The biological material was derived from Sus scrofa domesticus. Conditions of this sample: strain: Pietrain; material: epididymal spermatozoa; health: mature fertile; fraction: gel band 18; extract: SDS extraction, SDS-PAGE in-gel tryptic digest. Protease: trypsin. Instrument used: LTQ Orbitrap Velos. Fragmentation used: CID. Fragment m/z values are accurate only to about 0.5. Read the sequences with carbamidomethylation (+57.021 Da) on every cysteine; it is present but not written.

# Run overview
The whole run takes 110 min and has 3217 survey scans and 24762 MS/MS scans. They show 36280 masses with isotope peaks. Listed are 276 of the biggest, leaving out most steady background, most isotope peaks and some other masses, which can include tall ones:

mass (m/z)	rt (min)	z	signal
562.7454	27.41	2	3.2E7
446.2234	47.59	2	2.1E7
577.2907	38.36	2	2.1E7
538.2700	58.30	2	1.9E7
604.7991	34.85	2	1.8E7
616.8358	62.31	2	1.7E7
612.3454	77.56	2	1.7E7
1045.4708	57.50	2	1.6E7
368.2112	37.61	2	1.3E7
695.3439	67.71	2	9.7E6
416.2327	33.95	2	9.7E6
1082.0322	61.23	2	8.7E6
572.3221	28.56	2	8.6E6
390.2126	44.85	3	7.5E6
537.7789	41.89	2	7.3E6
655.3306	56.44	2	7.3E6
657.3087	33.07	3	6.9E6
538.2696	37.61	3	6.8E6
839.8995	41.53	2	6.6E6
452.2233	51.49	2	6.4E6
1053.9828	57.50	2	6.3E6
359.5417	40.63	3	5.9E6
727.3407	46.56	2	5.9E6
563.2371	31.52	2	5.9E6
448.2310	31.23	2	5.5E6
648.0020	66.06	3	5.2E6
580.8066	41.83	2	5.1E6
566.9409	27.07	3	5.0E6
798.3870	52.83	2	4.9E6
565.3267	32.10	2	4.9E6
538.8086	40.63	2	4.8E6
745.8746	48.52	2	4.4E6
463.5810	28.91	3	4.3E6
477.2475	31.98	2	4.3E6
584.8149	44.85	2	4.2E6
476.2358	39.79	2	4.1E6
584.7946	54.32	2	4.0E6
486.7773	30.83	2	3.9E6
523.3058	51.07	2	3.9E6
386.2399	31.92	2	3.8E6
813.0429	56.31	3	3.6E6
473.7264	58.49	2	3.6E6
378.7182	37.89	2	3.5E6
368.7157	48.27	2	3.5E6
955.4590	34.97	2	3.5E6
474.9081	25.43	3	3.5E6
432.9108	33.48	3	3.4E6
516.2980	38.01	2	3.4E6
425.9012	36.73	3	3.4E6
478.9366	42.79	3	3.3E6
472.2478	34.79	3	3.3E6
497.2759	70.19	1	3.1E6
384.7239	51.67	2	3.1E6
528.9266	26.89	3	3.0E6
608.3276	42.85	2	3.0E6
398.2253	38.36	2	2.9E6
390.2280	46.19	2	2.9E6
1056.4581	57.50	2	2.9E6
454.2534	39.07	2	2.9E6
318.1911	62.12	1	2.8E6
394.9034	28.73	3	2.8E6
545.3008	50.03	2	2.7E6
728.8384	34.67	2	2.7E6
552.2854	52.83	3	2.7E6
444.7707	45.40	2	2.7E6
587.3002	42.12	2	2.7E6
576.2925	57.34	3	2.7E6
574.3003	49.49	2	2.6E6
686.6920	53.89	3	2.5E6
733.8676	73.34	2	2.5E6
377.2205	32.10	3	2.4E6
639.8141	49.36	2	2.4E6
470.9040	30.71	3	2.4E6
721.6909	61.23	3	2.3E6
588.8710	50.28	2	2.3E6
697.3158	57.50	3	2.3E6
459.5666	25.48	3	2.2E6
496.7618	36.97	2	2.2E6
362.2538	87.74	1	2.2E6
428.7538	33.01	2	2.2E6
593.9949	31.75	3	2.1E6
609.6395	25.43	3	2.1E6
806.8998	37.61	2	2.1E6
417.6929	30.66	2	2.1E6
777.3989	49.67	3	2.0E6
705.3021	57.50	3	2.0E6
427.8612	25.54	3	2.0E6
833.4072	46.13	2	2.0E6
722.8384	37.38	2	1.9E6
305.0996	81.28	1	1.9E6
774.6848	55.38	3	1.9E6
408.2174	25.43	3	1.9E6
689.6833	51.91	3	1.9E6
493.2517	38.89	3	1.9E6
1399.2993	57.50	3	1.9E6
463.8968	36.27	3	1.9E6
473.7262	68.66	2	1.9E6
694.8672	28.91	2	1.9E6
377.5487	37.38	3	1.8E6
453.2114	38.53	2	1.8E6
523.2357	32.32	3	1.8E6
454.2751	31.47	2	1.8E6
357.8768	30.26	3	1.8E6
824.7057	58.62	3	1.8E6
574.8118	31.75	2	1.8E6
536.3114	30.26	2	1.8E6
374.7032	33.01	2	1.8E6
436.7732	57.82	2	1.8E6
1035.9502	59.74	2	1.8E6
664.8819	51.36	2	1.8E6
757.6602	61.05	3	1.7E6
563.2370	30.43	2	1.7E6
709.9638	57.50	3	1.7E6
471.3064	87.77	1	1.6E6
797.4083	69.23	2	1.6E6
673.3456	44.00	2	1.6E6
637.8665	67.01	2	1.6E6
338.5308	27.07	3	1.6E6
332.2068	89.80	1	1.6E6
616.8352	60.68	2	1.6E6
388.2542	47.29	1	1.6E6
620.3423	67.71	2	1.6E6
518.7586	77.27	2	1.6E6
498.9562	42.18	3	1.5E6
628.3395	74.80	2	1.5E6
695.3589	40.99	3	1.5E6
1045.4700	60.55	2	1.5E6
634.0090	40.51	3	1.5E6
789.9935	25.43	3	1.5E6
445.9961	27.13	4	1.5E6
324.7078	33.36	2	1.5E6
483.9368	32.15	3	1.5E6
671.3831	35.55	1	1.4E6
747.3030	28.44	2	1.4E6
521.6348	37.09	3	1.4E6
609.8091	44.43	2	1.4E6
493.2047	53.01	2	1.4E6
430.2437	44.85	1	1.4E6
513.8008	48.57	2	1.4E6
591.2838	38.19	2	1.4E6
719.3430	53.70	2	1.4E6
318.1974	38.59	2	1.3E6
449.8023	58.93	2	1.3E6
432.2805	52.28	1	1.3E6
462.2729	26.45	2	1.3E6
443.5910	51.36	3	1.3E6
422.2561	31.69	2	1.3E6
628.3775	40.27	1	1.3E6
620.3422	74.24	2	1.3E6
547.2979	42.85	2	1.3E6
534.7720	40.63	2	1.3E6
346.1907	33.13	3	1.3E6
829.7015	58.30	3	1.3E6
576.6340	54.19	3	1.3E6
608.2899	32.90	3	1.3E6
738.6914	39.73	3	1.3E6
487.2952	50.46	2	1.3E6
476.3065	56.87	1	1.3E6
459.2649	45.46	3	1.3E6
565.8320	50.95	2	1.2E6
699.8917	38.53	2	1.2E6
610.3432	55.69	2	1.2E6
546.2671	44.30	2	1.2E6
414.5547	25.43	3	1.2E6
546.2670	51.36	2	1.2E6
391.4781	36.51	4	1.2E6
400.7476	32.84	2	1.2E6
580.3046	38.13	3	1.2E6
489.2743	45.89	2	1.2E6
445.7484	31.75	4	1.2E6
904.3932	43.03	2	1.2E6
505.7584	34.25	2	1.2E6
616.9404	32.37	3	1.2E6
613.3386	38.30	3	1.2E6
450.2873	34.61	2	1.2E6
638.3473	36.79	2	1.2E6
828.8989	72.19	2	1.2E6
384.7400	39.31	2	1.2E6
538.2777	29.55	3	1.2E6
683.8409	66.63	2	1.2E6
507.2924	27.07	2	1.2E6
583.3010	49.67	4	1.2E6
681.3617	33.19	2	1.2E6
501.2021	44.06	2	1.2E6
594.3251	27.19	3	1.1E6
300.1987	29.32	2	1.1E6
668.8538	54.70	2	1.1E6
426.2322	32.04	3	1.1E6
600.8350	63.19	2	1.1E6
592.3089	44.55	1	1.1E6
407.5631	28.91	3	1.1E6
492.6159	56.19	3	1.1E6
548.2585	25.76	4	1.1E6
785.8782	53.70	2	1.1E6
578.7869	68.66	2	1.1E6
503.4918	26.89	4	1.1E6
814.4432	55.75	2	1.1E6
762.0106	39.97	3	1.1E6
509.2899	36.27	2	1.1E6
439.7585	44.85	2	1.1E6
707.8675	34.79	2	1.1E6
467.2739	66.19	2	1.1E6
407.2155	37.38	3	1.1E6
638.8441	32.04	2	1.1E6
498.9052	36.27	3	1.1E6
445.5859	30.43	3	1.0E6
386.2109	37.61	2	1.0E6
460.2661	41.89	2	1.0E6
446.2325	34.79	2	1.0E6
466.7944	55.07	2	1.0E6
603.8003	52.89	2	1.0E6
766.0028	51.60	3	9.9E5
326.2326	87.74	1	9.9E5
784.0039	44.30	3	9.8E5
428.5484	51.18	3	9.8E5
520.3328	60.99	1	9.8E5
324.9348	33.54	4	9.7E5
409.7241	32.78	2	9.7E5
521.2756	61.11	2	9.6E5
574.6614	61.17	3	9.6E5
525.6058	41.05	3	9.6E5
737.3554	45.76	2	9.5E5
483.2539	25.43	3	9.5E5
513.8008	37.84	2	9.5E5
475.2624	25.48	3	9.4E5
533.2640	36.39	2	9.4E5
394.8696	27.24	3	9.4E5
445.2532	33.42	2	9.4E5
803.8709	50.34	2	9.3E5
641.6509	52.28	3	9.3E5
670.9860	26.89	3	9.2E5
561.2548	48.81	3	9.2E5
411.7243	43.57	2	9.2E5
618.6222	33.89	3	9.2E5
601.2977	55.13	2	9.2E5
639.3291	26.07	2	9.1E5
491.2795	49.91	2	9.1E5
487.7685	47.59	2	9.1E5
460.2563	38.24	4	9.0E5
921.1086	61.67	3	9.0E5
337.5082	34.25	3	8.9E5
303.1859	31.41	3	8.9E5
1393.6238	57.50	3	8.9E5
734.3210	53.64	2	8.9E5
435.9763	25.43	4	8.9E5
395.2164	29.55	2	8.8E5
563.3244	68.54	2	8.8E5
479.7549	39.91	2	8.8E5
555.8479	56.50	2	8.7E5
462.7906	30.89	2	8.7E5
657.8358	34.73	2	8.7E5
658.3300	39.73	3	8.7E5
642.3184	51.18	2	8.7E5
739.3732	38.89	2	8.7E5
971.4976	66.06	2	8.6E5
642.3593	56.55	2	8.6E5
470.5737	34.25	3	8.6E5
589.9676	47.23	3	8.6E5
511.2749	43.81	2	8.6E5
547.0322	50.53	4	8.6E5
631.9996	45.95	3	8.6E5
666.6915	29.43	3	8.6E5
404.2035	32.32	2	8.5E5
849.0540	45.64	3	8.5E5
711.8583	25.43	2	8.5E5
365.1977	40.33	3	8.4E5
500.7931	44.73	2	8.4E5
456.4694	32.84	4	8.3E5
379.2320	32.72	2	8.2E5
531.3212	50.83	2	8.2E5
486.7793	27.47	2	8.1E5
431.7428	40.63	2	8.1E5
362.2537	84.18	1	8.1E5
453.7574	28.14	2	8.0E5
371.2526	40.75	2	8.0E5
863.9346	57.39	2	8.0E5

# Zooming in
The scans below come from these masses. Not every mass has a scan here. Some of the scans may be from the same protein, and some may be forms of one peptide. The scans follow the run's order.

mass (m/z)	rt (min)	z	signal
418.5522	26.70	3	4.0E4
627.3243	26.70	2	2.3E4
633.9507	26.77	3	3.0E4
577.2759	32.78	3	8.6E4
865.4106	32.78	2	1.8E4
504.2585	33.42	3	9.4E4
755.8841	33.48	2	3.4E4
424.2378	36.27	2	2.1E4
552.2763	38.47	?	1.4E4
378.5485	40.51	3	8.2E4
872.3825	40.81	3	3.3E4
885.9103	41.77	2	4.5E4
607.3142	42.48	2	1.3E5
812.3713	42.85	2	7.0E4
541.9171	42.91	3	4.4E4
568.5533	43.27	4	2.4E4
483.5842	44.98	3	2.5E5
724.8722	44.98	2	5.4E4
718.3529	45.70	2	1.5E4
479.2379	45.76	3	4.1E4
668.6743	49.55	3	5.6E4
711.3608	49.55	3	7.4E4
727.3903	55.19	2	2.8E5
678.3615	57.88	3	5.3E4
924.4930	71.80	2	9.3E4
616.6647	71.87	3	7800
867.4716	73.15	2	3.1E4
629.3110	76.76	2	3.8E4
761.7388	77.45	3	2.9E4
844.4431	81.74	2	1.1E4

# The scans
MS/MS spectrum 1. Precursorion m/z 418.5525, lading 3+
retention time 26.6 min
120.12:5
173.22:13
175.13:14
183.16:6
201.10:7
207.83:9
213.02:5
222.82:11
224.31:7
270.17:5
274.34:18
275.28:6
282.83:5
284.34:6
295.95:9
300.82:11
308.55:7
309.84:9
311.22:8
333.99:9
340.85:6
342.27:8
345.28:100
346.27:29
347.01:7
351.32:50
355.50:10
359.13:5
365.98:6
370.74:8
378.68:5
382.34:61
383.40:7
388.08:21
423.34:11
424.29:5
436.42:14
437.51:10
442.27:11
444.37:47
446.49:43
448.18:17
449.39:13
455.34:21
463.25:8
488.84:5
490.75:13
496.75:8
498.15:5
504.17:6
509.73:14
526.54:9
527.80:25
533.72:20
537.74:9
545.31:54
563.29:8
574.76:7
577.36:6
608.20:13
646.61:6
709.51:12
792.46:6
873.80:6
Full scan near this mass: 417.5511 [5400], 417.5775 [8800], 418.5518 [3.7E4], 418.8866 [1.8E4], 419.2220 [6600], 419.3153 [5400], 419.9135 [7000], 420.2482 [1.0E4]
Assignments: y1 = 175.13; y2 = 274.34; y3 = 345.28; y3^2 = 173.22; y4 = 444.37; y4^2 = 222.82; y5 = 545.31; y9^3 = 370.74; b4 = 448.18; b5 = 608.20; b6 = 709.51; b6^2 = 355.50; b8^2 = 455.34; b9^2 = 490.75; b8-H2O^2 = 446.49; Imm-F = 120.12
Assignment: GSRFCTTVAVR
Estimated confidence: 99%

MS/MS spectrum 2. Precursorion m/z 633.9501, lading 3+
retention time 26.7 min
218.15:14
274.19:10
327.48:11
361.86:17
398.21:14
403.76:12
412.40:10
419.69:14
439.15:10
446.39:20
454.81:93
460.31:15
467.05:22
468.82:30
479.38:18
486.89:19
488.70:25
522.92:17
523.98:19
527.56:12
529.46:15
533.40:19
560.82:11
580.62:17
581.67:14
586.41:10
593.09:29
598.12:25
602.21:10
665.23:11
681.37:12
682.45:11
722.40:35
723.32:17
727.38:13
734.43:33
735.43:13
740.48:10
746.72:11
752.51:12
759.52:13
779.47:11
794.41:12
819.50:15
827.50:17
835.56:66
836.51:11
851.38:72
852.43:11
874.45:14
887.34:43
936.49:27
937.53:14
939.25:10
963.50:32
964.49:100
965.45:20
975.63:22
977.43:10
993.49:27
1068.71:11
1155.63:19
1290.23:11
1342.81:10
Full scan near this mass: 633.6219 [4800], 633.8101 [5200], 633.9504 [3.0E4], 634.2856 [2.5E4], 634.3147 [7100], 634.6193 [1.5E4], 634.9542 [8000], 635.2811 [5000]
Assignments: y6 = 722.40; y7 = 851.38; y8 = 964.49; b2 = 274.19; b6 = 740.48; b8 = 936.49; b8^2 = 468.82; y6^2 or b6-H2O^2 = 361.86; y7 13C = 852.43; b8 13C = 937.53; y8 13C = 965.45
Assignment: LCNTHNPVIEEN(deam)SEDK
Estimated confidence: 75%
Alternative assignments: something unlisted 25%

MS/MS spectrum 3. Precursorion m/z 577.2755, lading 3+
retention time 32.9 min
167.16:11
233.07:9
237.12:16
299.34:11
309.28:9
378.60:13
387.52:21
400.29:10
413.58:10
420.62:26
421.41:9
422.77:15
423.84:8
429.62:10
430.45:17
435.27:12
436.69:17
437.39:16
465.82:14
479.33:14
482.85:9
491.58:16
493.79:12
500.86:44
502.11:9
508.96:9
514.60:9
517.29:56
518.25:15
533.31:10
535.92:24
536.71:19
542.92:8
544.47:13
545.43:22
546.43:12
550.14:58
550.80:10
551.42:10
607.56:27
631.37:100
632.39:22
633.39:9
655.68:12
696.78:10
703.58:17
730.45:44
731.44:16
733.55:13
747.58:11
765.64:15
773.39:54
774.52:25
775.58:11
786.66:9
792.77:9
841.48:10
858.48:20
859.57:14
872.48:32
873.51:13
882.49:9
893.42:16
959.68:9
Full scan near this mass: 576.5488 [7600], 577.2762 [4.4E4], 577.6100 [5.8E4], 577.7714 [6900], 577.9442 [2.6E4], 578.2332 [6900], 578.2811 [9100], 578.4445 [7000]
Assignments: y5 = 517.29; y6 = 631.37; y7 = 730.45; y8 = 858.48; y9^2 = 479.33; b6 = 773.39; b7 = 872.48; b7^2 = 436.69; b8^2 = 500.86; b9^2 = 550.14; b10^2 = 607.56; y5 13C = 518.25; y6 13C = 632.39; y7 13C = 731.44; b6 13C = 774.52; y8 13C = 859.57; b7 13C = 873.51
Assignment: WRDDEAVQVNPEGSK
Estimated confidence: 99%

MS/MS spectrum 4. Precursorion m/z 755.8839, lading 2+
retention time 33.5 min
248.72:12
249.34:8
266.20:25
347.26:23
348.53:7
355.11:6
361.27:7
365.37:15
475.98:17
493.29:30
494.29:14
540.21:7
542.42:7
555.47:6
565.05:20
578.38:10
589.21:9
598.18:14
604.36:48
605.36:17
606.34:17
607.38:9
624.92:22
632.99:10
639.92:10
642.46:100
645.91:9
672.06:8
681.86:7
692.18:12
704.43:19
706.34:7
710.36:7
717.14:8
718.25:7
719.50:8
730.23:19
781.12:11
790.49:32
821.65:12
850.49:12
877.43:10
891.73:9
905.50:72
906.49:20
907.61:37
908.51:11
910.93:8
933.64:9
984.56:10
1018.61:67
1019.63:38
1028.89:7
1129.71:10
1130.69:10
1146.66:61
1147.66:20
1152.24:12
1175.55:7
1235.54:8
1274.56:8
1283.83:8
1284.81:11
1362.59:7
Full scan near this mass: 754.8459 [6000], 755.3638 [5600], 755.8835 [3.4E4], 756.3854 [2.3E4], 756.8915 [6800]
Assignments: y5 = 604.36; y6 = 719.50; y7 = 790.49; y8 = 905.50; y9 = 1018.61; y10 = 1146.66; y11 = 1283.83; y11^2 = 642.46; b3 = 365.37; b4 = 493.29; b6^2 = 361.27; b8 = 907.61; b11 = 1235.54; y10-H2O^2 = 565.05; b3-H2O = 347.26; b6-NH3 = 704.43; a5 = 578.38; y5 13C = 605.36; y8 13C = 906.49; b8 13C = 908.51; y9 13C = 1019.63; y10 13C = 1147.66
Assignment: NIHQLDADLNTTR
Estimated confidence: 99%

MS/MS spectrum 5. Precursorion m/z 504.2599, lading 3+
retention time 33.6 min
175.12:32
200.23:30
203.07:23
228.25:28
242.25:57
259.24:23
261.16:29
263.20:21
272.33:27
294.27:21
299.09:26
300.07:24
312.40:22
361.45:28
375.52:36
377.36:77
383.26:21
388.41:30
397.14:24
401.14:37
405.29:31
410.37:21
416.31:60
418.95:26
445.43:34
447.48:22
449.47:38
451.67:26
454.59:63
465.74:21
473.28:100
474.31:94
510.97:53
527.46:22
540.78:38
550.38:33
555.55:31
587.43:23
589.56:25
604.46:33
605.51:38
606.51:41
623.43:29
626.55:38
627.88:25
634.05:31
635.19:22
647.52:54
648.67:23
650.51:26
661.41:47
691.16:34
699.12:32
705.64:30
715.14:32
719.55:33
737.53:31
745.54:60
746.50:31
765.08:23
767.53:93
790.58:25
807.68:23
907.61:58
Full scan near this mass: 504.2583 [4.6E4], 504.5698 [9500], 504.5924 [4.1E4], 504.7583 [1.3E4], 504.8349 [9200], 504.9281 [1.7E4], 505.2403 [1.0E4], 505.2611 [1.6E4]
Same neutral mass as scan 4, at another charge and at about the same time. Shared peaks include that scan's b6^2, b8, y5, y6 and y7.
Assignments: y1 = 175.12; y3 = 377.36; y5 = 604.46; y6 = 719.55; y7 = 790.58; y12^2 = 699.12; b2 = 228.25; b5 = 606.51; b6^2 = 361.45; b7^2 = 397.14; b8 = 907.61; b8^2 = 454.59; b9^2 = 510.97; y2-NH3 = 259.24; y5-NH3 = 587.43; a2 = 200.23
Assignment: NIHQLDADLNTTR
Estimated confidence: 98%

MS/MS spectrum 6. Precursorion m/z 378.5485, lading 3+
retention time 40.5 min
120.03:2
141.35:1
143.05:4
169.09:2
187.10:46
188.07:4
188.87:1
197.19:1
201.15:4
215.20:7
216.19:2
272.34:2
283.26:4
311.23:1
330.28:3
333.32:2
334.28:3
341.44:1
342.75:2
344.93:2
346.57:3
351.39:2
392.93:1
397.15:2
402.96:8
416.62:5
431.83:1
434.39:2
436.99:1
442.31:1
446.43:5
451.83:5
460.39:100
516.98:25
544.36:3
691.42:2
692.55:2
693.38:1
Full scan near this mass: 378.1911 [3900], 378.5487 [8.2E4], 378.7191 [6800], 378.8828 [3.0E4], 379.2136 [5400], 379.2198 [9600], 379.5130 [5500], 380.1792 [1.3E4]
Assignments: y8^2 = 460.39; b2 = 215.20; a2 = 187.10
Assignment: DVKVFLNGNK
Estimated confidence: 90%

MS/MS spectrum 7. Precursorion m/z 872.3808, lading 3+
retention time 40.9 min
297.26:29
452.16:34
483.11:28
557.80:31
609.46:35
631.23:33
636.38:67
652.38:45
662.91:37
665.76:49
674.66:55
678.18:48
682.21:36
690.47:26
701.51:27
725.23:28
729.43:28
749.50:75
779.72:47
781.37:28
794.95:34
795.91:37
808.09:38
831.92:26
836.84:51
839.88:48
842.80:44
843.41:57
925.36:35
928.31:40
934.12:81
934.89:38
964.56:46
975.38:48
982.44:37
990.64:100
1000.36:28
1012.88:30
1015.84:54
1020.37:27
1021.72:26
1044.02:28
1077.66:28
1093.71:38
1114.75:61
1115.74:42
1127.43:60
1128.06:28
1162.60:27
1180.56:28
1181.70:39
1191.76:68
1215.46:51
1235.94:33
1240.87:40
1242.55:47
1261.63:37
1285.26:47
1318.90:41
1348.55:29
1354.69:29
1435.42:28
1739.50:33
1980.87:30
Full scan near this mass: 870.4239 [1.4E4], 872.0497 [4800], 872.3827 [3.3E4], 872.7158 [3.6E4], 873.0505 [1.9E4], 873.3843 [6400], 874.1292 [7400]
Assignments: y6 = 636.38; y7 = 749.50; y10 = 1093.71; y11 = 1180.56; y13 = 1354.69; y13^2 = 678.18; y19^2 = 1020.37; y21^2 = 1128.06; y23^2 = 1215.46; b10 = 1000.36; b11 = 1114.75; b11^2 = 557.80; b12 = 1261.63; b12^2 = 631.23; b13 = 1348.55; b14 = 1435.42; b18^2 = 934.12; b19^2 = 990.64; b23^2 = 1191.76; y11-H2O or y22-H2O^2 = 1162.60; b11 13C = 1115.74
Assignment: DASSQSLSHSNFSSSTNELSEADSK
Estimated confidence: 99%

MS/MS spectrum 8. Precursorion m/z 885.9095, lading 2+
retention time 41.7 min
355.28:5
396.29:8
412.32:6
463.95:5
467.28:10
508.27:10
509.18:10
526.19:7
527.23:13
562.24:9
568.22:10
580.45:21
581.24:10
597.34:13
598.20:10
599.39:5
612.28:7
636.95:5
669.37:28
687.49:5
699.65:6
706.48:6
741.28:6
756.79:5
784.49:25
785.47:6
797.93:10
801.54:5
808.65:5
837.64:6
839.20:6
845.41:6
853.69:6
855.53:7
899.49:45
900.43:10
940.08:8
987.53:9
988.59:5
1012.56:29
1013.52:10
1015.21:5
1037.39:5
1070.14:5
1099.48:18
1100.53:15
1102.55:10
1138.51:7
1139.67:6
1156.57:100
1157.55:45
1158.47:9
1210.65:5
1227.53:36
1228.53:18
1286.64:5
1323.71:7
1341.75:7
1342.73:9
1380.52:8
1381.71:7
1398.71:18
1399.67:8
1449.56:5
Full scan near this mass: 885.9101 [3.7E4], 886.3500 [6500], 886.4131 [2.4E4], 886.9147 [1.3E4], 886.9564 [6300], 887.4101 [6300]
Assignments: y3 = 467.28; y4 = 568.22; y5 = 669.37; y6 = 784.49; y7 = 899.49; y8 = 1012.56; y9 = 1099.48; y10 = 1156.57; y11 = 1227.53; y12 = 1341.75; y13 = 1398.71; b11 = 987.53; b12 = 1102.55; y10-H2O = 1138.51; y11-NH3 = 1210.65; y12-H2O = 1323.71; y15-H2O^2 = 797.93; b4-H2O = 355.28; b5-H2O = 412.32; b6-H2O = 526.19; b6-NH3 = 527.23; b7-H2O = 597.34; b9-H2O = 741.28; b10-NH3 = 855.53; b14-H2O = 1286.64; b15-H2O = 1449.56; y6 13C = 785.47; y7 13C = 900.43; b11 13C = 988.59; y8 13C = 1013.52; y9 13C = 1100.53; y10 13C = 1157.55; y11 13C = 1228.53; y13 13C = 1399.67
Assignment: TGTLGNAGSLDDTTYER
Estimated confidence: 99%

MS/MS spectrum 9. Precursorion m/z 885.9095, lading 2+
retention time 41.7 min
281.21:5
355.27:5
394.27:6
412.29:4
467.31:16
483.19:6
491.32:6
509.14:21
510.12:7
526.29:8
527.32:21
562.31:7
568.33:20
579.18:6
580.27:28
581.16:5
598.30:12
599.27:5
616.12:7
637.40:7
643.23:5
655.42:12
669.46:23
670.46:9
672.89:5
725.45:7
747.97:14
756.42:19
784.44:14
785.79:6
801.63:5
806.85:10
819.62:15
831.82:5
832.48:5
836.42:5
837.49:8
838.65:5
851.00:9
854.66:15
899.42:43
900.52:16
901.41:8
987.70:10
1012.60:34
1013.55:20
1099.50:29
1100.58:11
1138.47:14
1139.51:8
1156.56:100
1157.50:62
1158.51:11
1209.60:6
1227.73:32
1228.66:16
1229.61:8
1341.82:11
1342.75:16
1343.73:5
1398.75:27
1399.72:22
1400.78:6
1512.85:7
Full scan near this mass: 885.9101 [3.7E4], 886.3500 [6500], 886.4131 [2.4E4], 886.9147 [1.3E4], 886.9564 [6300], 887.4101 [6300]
The same precursor as scan 8 and at about the same time. Recurring here: scan 8's y6, y7, y8, y9, y10, y11, y12 and y13.
Assignments: y3 = 467.31; y4 = 568.33; y5 = 669.46; y6 = 784.44; y7 = 899.42; y8 = 1012.60; y9 = 1099.50; y10 = 1156.56; y11 = 1227.73; y12 = 1341.82; y13 = 1398.75; y14^2 = 756.42; y15^2 = 806.85; b11 = 987.70; y11-H2O = 1209.60; b4-H2O = 355.27; b5-H2O = 412.29; b6-H2O = 526.29; b6-NH3 = 527.32; b7-NH3 = 598.30; b8-NH3 = 655.42; b7-NH3 13C = 599.27; y5 13C = 670.46; y7 13C = 900.52; y8 13C = 1013.55; y9 13C = 1100.58; y10 13C = 1157.50; y11 13C = 1228.66; y13 13C = 1399.72
Assignment: TGTLGNAGSLDDTTYER
Estimated confidence: 99%

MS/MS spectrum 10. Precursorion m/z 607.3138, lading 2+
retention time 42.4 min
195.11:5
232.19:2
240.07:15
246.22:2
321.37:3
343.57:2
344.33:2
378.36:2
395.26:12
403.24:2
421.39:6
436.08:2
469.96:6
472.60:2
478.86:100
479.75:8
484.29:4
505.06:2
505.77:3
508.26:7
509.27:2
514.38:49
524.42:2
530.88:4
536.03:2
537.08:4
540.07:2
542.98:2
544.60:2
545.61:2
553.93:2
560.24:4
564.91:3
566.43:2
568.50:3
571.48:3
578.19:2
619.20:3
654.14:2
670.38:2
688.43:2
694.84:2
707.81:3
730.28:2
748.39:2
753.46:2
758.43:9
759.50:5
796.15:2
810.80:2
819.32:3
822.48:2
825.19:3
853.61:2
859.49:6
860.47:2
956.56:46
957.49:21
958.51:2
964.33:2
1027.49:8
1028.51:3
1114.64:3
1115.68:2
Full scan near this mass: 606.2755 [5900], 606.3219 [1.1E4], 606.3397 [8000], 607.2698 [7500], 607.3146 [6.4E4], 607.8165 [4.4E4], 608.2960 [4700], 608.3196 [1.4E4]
Assignments: y2 = 232.19; y3 = 395.26; y4 = 508.26; y6 = 758.43; y7 = 859.49; y8 = 956.56; y8^2 = 478.86; y9 = 1027.49; y9^2 = 514.38; y10 = 1114.64; b3-H2O = 240.07; b7-H2O = 688.43; y4 13C = 509.27; y6 13C = 759.50; y7 13C = 860.47; y8 13C = 957.49; y9 13C = 1028.51; y10 13C = 1115.68
Assignment: VSAPTYSIYGR
Estimated confidence: 99%

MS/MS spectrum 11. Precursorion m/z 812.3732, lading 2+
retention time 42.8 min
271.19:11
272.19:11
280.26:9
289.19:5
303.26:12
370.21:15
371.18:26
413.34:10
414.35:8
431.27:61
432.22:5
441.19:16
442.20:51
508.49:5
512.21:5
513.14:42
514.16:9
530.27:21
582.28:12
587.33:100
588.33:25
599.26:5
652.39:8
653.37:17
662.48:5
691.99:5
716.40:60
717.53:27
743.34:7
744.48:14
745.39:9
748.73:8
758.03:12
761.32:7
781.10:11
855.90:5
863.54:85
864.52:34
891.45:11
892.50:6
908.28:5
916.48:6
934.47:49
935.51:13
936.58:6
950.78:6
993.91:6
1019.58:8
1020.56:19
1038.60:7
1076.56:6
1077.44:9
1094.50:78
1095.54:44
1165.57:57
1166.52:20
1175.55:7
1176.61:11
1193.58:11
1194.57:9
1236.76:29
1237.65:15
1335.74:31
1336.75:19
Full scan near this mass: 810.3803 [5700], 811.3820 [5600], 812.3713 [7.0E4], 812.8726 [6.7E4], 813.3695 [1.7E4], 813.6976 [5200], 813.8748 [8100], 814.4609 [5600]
Assignments: y2 = 303.26; y3 = 431.27; y5 = 587.33; y6 = 716.40; y7 = 863.54; y8 = 934.47; y9 = 1094.50; y10 = 1165.57; y11 = 1236.76; y12 = 1335.74; b2 = 289.19; b7 = 761.32; b8 = 908.28; b11 = 1193.58; y3-H2O = 413.34; y8-H2O = 916.48; b2-H2O = 271.19; b2-NH3 = 272.19; b3-H2O = 370.21; b3-NH3 = 371.18; b4-H2O = 441.19; b4-NH3 = 442.20; b5-H2O = 512.21; b5-NH3 = 513.14; b7-H2O = 743.34; b8-NH3 = 891.45; b9-H2O = 1019.58; b10-NH3 = 1077.44; b11-H2O = 1175.55; b5 or y4 = 530.27; b5-NH3 13C = 514.16; y5 13C = 588.33; y6 13C = 717.53; y7 13C = 864.52; b8-NH3 13C = 892.50; y8 13C = 935.51; y9 13C = 1095.54; y10 13C = 1166.52; b11 13C = 1194.57; y11 13C = 1237.65; y12 13C = 1336.75
Assignment: QCVAACAFEGVQQR
Estimated confidence: 99%

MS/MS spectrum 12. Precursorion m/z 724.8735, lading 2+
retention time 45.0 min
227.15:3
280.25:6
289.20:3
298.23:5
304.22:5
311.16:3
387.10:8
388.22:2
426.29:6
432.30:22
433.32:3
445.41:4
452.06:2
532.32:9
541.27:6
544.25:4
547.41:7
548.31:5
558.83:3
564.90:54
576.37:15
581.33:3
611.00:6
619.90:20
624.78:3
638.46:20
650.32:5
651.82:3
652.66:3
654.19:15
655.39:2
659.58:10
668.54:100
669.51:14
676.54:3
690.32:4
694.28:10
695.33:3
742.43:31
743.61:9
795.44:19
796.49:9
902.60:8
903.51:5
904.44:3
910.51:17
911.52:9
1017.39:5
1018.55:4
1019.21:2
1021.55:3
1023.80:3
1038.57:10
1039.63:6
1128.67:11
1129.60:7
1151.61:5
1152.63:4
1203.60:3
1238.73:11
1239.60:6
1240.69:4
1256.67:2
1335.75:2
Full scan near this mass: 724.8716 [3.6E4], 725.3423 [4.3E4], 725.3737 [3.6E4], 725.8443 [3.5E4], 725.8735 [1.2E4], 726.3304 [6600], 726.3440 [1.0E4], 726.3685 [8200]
Assignments: y2 = 304.22; y3 = 432.30; y4 = 547.41; y5 = 694.28; y6 = 795.44; y7 = 910.51; y8 = 1038.57; y9 = 1151.61; y9^2 = 576.37; y10 = 1238.73; y10^2 = 619.90; y11 = 1335.75; y11^2 = 668.54; b3 = 298.23; b8 = 902.60; y8-NH3 = 1021.55; y11-H2O^2 = 659.58; b3-H2O = 280.25; b10-NH3 = 1128.67; b11-H2O = 1256.67; y3 13C = 433.32; y5 13C = 695.33; y6 13C = 796.49; b8 13C = 903.51; y7 13C = 911.52; y8 13C = 1039.63; b10-NH3 13C = 1129.60; y9 13C = 1152.63; y10 13C = 1239.60
Assignment: IPSLQDTFDKER
Estimated confidence: 99%

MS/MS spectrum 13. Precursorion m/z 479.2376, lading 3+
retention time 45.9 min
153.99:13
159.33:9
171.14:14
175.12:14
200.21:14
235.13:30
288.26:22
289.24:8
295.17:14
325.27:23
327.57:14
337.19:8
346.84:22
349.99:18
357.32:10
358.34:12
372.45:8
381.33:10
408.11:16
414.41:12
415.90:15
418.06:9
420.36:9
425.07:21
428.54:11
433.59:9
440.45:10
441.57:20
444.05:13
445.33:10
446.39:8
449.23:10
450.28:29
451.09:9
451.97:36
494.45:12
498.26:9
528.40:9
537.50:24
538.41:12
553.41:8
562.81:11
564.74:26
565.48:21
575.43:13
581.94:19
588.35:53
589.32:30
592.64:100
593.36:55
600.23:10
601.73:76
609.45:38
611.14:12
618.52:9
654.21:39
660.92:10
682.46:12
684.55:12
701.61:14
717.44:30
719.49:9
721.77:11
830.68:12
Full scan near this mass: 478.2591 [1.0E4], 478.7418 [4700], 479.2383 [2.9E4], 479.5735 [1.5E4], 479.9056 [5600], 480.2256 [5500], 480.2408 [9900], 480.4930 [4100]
Assignments: y1 = 175.12; y2 = 288.26; y4 = 588.35; y5 = 717.44; y8^2 = 537.50; y9^2 = 601.73; b2 = 235.13; b6 = 719.49; b7^2 = 425.07; y6^2 or b7-H2O^2 = 415.90; Imm-W = 159.33
Assignment: SM(ox)QDKLENWLR
Estimated confidence: 99%

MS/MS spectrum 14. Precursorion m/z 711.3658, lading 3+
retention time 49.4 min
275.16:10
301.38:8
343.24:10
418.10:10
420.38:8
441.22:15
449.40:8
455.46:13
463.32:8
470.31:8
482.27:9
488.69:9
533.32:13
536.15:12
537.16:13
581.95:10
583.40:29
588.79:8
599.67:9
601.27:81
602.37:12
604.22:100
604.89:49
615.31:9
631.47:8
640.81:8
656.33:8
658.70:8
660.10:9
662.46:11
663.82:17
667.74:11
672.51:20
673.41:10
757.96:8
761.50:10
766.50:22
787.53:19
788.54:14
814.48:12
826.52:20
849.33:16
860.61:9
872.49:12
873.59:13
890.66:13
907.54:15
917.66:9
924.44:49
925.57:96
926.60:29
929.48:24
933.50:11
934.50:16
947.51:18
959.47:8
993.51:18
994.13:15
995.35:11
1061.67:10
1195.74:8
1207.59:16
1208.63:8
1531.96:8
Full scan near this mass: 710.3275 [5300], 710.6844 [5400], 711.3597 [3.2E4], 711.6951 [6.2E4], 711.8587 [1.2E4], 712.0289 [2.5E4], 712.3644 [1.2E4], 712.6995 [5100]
Assignments: y2 = 275.16; y5 = 601.27; y5^2 = 301.38; y6 = 672.51; y7 = 787.53; y8 = 947.51; y10 = 1207.59; y10^2 = 604.22; b4 = 470.31; b5 = 583.40; b7 = 826.52; b8 = 925.57; b8^2 = 463.32; b13 = 1531.96; b8-H2O = 907.54; b13^2 or y13-H2O^2 = 766.50; b16^2 or y8-H2O = 929.48; b17^2 or y17-H2O^2 = 993.51; y5 13C = 602.37; b8 13C = 926.60; y10 13C = 1208.63
Assignment: KDLLIENVPYCDAPTQKQ
Estimated confidence: 90%

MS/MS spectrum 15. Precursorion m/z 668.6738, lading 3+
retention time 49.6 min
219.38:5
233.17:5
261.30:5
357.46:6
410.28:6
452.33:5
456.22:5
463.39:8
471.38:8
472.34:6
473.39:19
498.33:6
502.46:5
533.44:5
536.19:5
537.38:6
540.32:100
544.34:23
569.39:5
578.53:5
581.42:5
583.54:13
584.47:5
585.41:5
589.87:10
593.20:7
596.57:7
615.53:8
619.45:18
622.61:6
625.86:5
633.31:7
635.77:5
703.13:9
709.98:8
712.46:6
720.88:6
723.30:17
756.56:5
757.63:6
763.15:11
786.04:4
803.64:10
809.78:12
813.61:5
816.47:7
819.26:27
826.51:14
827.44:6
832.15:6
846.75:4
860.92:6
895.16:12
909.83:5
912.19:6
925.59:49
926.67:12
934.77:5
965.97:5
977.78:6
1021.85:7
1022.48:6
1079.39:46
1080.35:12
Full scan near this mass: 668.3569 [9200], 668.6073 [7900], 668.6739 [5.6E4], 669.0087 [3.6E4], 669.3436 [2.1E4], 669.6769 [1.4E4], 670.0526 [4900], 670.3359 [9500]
Compared with scan 14, the neutral mass is about 128.08 Da lighter. Recurring here: that scan's b5, b7, b8 and b8^2. Moved by the same mass, divided by the ion's charge: that scan's y5 to 473.39 (y4 here), y6 to 544.34 (y5 here), y8 to 819.26 (y7 here), y10 to 1079.39 (y9 here), y10^2 to 540.32 (y9^2 here).
Assignments: y4 = 473.39; y5 = 544.34; y7 = 819.26; y9 = 1079.39; y9^2 = 540.32; y10^2 = 589.87; b5 = 583.54; b6 = 712.46; b7 = 826.51; b8 = 925.59; b8^2 = 463.39; b4-H2O = 452.33; b5 13C = 584.47; b7 13C = 827.44; b8 13C = 926.67; y9 13C = 1080.35
Assignment: KDLLIENVPYCDAPTQK
Estimated confidence: 99%

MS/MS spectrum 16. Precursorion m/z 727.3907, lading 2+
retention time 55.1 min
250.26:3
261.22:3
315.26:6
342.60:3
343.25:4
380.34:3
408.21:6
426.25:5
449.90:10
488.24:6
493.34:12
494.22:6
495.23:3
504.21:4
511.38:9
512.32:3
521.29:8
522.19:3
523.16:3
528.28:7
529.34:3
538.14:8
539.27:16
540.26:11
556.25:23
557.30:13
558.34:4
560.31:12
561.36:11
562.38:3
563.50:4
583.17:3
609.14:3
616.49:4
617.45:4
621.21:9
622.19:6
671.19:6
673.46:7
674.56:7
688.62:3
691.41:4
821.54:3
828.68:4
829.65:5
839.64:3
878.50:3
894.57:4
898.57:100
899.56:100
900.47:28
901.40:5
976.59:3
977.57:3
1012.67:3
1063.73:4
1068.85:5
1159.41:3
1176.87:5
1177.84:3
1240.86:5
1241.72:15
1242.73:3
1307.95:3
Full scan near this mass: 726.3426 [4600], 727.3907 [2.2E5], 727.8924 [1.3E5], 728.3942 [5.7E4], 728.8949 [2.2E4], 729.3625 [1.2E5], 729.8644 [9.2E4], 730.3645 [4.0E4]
Assignments: y5 = 560.31; y6 = 673.46; y8 = 898.57; y8^2 = 449.90; y11^2 = 563.50; y12^2 = 621.21; b6 = 556.25; b9 = 894.57; b5-NH3 = 426.25; b6-H2O = 538.14; b6-NH3 = 539.27; a6 = 528.28
Assignment: NVN(deam)GGIPQLGSLQR
Estimated confidence: 40%
Alternative assignments: something unlisted 60%

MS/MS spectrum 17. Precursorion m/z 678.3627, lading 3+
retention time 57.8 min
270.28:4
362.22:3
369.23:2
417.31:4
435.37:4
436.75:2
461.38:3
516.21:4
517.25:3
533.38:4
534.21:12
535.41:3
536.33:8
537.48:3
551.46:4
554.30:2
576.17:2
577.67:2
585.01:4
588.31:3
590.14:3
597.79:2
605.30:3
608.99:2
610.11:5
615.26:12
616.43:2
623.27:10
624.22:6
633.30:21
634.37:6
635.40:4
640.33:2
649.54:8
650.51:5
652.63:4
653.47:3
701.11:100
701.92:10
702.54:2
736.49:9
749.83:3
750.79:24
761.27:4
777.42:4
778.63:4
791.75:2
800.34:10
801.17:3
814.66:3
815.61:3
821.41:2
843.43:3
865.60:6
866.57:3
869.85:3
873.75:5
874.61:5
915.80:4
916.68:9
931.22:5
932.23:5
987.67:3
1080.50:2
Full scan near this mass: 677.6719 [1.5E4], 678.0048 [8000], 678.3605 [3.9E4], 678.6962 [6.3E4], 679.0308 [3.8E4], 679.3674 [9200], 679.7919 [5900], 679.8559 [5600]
Assignments: y4 = 536.33; y5 = 623.27; y6 = 736.49; y7 = 865.60; y13^2 = 701.11; y14^2 = 750.79; y15^2 = 800.34; b5 = 534.21; b6 = 633.30; b12^2 = 585.01; b13^2 = 649.54; b5-H2O = 516.21; y4 13C = 537.48; b6 13C = 634.37; y7 13C = 866.57
Assignment: ATDFVVPGPGKVEISYTPR
Estimated confidence: 99%

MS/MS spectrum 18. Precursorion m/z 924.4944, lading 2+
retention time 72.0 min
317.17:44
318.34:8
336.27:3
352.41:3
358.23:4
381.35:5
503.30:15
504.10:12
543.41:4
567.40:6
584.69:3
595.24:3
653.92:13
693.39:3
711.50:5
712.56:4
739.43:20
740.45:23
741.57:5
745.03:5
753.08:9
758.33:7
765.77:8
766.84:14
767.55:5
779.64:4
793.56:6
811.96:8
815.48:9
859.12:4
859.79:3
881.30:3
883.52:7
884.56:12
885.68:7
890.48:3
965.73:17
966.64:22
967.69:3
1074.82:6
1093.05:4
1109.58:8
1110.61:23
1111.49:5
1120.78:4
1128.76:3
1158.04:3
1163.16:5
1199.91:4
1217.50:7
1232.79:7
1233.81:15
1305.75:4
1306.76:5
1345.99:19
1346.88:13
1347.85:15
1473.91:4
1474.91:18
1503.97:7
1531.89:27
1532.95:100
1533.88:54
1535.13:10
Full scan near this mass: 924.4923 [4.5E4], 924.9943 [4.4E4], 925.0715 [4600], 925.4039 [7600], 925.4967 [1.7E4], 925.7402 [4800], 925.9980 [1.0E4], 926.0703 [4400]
Assignments: y3 = 317.17; y4 = 503.30; y8 = 883.52; y10 = 1109.58; y12 = 1305.75; y14 = 1473.91; b5 = 543.41; b7 = 739.43; b9 = 965.73; b12 = 1232.79; b13 = 1345.99; b14 = 1531.89; b3-NH3 = 358.23; a14 = 1503.97; b13 13C = 1346.88
Assignment: FARPAPVPEPGLLWPSN
Estimated confidence: 99%

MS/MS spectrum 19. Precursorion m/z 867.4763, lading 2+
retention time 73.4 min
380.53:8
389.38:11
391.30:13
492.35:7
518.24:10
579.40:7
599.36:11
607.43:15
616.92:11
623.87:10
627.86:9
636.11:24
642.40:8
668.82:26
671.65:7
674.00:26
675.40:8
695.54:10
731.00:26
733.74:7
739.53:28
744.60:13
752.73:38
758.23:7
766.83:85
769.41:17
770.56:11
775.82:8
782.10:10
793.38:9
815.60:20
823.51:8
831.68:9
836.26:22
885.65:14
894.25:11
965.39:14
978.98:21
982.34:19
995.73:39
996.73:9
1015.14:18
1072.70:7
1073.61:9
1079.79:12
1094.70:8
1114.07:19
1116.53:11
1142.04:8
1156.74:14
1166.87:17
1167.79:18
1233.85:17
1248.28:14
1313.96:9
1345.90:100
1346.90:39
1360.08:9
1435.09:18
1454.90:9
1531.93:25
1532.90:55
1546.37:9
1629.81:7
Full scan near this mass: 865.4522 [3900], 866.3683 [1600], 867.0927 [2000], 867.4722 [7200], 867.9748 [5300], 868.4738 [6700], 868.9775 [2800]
Compared with scan 18, this peptide measures about 114.04 Da lighter. Recurring here: that scan's b7, b13 and b14. Moved by the same mass: scan 18's y4 to 389.38 (y3 here), y8 to 769.41 (y7 here), y10 to 995.73 (y9 here).
Assignments: y3 = 389.38; y7 = 769.41; y9 = 995.73; y10 = 1094.70; b7 = 739.53; b13 = 1345.90; b14 = 1531.93; b14^2 = 766.83; y7 13C = 770.56; y9 13C = 996.73; b13 13C = 1346.90
Assignment: FARPAPVPEPGLLWPS
Estimated confidence: 90%

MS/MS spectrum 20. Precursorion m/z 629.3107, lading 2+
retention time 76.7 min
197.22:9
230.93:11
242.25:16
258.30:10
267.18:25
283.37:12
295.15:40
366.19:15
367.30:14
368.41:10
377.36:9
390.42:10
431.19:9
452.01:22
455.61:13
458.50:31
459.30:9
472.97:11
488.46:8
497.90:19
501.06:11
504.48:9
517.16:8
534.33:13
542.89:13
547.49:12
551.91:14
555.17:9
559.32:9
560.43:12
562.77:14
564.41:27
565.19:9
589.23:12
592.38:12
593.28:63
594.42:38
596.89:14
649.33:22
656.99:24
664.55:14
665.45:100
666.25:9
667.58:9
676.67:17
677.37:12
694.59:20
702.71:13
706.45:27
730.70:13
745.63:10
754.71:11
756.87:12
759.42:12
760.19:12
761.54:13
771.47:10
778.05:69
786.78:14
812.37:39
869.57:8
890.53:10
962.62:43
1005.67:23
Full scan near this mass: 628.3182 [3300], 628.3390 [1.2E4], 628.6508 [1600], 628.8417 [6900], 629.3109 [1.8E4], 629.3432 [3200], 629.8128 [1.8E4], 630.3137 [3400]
Assignments: y6 = 593.28; y7 = 706.45; y8 = 869.57; b5 = 665.45; b8 = 890.53; b9 = 1005.67; b4-H2O = 534.33
Assignment: LFQYLGPADAY
Estimated confidence: 95%

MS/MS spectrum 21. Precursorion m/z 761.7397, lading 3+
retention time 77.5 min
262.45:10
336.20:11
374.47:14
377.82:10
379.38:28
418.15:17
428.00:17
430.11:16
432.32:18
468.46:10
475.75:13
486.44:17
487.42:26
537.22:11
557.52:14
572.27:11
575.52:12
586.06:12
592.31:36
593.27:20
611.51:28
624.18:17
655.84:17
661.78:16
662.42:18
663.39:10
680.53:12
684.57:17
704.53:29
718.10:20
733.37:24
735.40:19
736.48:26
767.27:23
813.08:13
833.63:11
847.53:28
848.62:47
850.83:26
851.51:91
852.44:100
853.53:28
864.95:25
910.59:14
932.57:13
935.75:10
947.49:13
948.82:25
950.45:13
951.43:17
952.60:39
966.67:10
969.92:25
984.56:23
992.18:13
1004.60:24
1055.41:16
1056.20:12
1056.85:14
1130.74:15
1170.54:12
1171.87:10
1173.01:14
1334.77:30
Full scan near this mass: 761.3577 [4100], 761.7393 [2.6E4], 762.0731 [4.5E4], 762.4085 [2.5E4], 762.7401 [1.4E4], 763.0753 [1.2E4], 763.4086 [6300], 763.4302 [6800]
Assignments: y3 = 432.32; y4 = 592.31; y6 = 851.51; y7 = 950.45; y7^2 = 475.75; y8^2 = 557.52; b3 = 374.47; b4 = 487.42; b8 = 910.59; b10^2 = 586.06; b17^2 = 1055.41; y7-H2O = 932.57; a6 = 684.57
Assignment: FLLIKPTPFLYVVCCQER
Estimated confidence: 99%

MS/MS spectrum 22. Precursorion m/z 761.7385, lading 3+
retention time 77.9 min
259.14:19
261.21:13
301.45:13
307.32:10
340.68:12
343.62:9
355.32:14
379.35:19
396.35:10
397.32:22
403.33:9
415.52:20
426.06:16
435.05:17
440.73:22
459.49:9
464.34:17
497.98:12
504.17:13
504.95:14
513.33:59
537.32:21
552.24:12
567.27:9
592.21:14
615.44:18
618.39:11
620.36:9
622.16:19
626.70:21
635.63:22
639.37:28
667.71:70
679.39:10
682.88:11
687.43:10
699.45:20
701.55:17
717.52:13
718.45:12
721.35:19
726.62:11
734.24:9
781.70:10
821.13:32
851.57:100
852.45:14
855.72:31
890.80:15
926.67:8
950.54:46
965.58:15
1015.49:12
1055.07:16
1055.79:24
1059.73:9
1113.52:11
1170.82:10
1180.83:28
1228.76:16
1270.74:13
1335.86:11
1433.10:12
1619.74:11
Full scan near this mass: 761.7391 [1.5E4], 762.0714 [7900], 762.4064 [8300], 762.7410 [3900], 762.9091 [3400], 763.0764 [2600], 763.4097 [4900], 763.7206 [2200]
The same precursor as scan 21 and at about the same time. The peaks in common include that scan's b17^2, y4, y6 and y7.
Assignments: y4 = 592.21; y6 = 851.57; y7 = 950.54; y8 = 1113.52; y10^2 = 687.43; b2 = 261.21; b5 = 615.44; b10 = 1170.82; b11^2 = 667.71; b12 = 1433.10; b15^2 = 926.67; b17^2 = 1055.07; y6 13C = 852.45
Assignment: FLLIKPTPFLYVVCCQER
Estimated confidence: 99%

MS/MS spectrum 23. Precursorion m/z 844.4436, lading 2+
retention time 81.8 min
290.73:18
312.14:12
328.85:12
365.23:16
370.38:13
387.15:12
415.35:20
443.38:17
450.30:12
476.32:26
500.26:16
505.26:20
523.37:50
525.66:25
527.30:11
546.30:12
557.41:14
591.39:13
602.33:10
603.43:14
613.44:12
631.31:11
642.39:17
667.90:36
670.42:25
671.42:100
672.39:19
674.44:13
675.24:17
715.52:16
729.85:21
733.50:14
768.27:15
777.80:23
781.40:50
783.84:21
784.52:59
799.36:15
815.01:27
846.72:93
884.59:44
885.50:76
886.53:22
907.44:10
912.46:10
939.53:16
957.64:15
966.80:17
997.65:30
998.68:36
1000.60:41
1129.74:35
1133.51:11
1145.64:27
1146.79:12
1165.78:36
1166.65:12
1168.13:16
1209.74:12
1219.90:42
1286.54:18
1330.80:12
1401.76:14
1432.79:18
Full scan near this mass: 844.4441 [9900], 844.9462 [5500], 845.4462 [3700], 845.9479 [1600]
Assignments: y4 = 523.37; y5 = 670.42; y7 = 884.59; y8 = 997.65; b11 = 1165.78; y4-H2O = 505.26; b6-NH3 = 527.30; b7-NH3 = 674.44; b10-H2O = 1000.60; b11 13C = 1166.65
Assignment: ASVTGQFLTLFYANR
Estimated confidence: 90%

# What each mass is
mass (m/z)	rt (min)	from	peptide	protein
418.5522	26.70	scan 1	GSRFCTTVAVR	LY6K
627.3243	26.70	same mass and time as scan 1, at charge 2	GSRFCTTVAVR	LY6K
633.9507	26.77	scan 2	LCNTHNPVIEEN(deam)SEDK (uncertain)	LY6K, if the peptide is right
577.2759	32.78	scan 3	WRDDEAVQVNPEGSK	Coiled-coil domain containing 179 (A0A8D0V774)
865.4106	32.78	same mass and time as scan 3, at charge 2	WRDDEAVQVNPEGSK	Coiled-coil domain containing 179 (A0A8D0V774)
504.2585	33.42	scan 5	NIHQLDADLNTTR	SPATA18
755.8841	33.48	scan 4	NIHQLDADLNTTR	SPATA18
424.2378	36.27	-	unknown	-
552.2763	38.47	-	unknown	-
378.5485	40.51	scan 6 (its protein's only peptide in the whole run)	DVKVFLNGNK	TOP2A (rests on one peptide)
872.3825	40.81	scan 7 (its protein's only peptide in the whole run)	DASSQSLSHSNFSSSTNELSEADSK	Uncharacterized protein (A0A8D0WZD1) (rests on one peptide)
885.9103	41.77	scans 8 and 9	TGTLGNAGSLDDTTYER	Frataxin, mitochondrial (A0A8D1J4I3)
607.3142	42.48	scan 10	VSAPTYSIYGR	CIMAP1B
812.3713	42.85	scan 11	QCVAACAFEGVQQR	LY6K
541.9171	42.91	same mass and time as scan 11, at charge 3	QCVAACAFEGVQQR	LY6K
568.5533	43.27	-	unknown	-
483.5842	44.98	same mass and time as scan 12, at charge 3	IPSLQDTFDKER	SPATA18
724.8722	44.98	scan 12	IPSLQDTFDKER	SPATA18
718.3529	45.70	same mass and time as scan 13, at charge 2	SM(ox)QDKLENWLR	SPATA18
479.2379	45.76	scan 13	SM(ox)QDKLENWLR	SPATA18
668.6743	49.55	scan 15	KDLLIENVPYCDAPTQK	LYRM7
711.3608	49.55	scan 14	KDLLIENVPYCDAPTQKQ	LYRM7
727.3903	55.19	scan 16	NVN(deam)GGIPQLGSLQR (only a guess)	SPAM1, if the peptide is right
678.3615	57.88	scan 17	ATDFVVPGPGKVEISYTPR	Isocitrate dehydrogenase [NADP] (A0A8D0XV67)
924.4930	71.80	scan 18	FARPAPVPEPGLLWPSN	Coiled-coil domain containing 179 (A0A8D0V774)
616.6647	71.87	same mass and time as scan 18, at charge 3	FARPAPVPEPGLLWPSN	Coiled-coil domain containing 179 (A0A8D0V774)
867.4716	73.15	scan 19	FARPAPVPEPGLLWPS	Coiled-coil domain containing 179 (A0A8D0V774)
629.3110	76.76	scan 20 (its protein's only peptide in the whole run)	LFQYLGPADAY	INPP1 (rests on one peptide)
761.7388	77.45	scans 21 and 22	FLLIKPTPFLYVVCCQER	LY6K
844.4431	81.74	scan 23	ASVTGQFLTLFYANR	SPAM1

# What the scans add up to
- Scans 1, 11, 21 and 22: 3 peptides of Lymphocyte antigen 6 family member K (LY6K, A0A4X1UTL0). These scans cover residues 52-62, 73-86 and 91-108 of its 157 residues. Scan 2 may belong here too.
- Scans 3, 18 and 19: 3 peptides of Coiled-coil domain containing 179 (A0A8D0V774). These scans cover residues 5-19 and 53-69 of its 69 residues.
- Scans 4, 5, 12 and 13: 3 peptides of Mitochondria-eating protein (SPATA18, D5K8A2). These scans cover residues 16-26, 99-110 and 120-132 of its 560 residues.
- Scans 14 and 15: 2 peptides of Complex III assembly factor LYRM7 (LYRM7, A0A4X1UM46). These scans cover residues 87-104 of its 104 residues.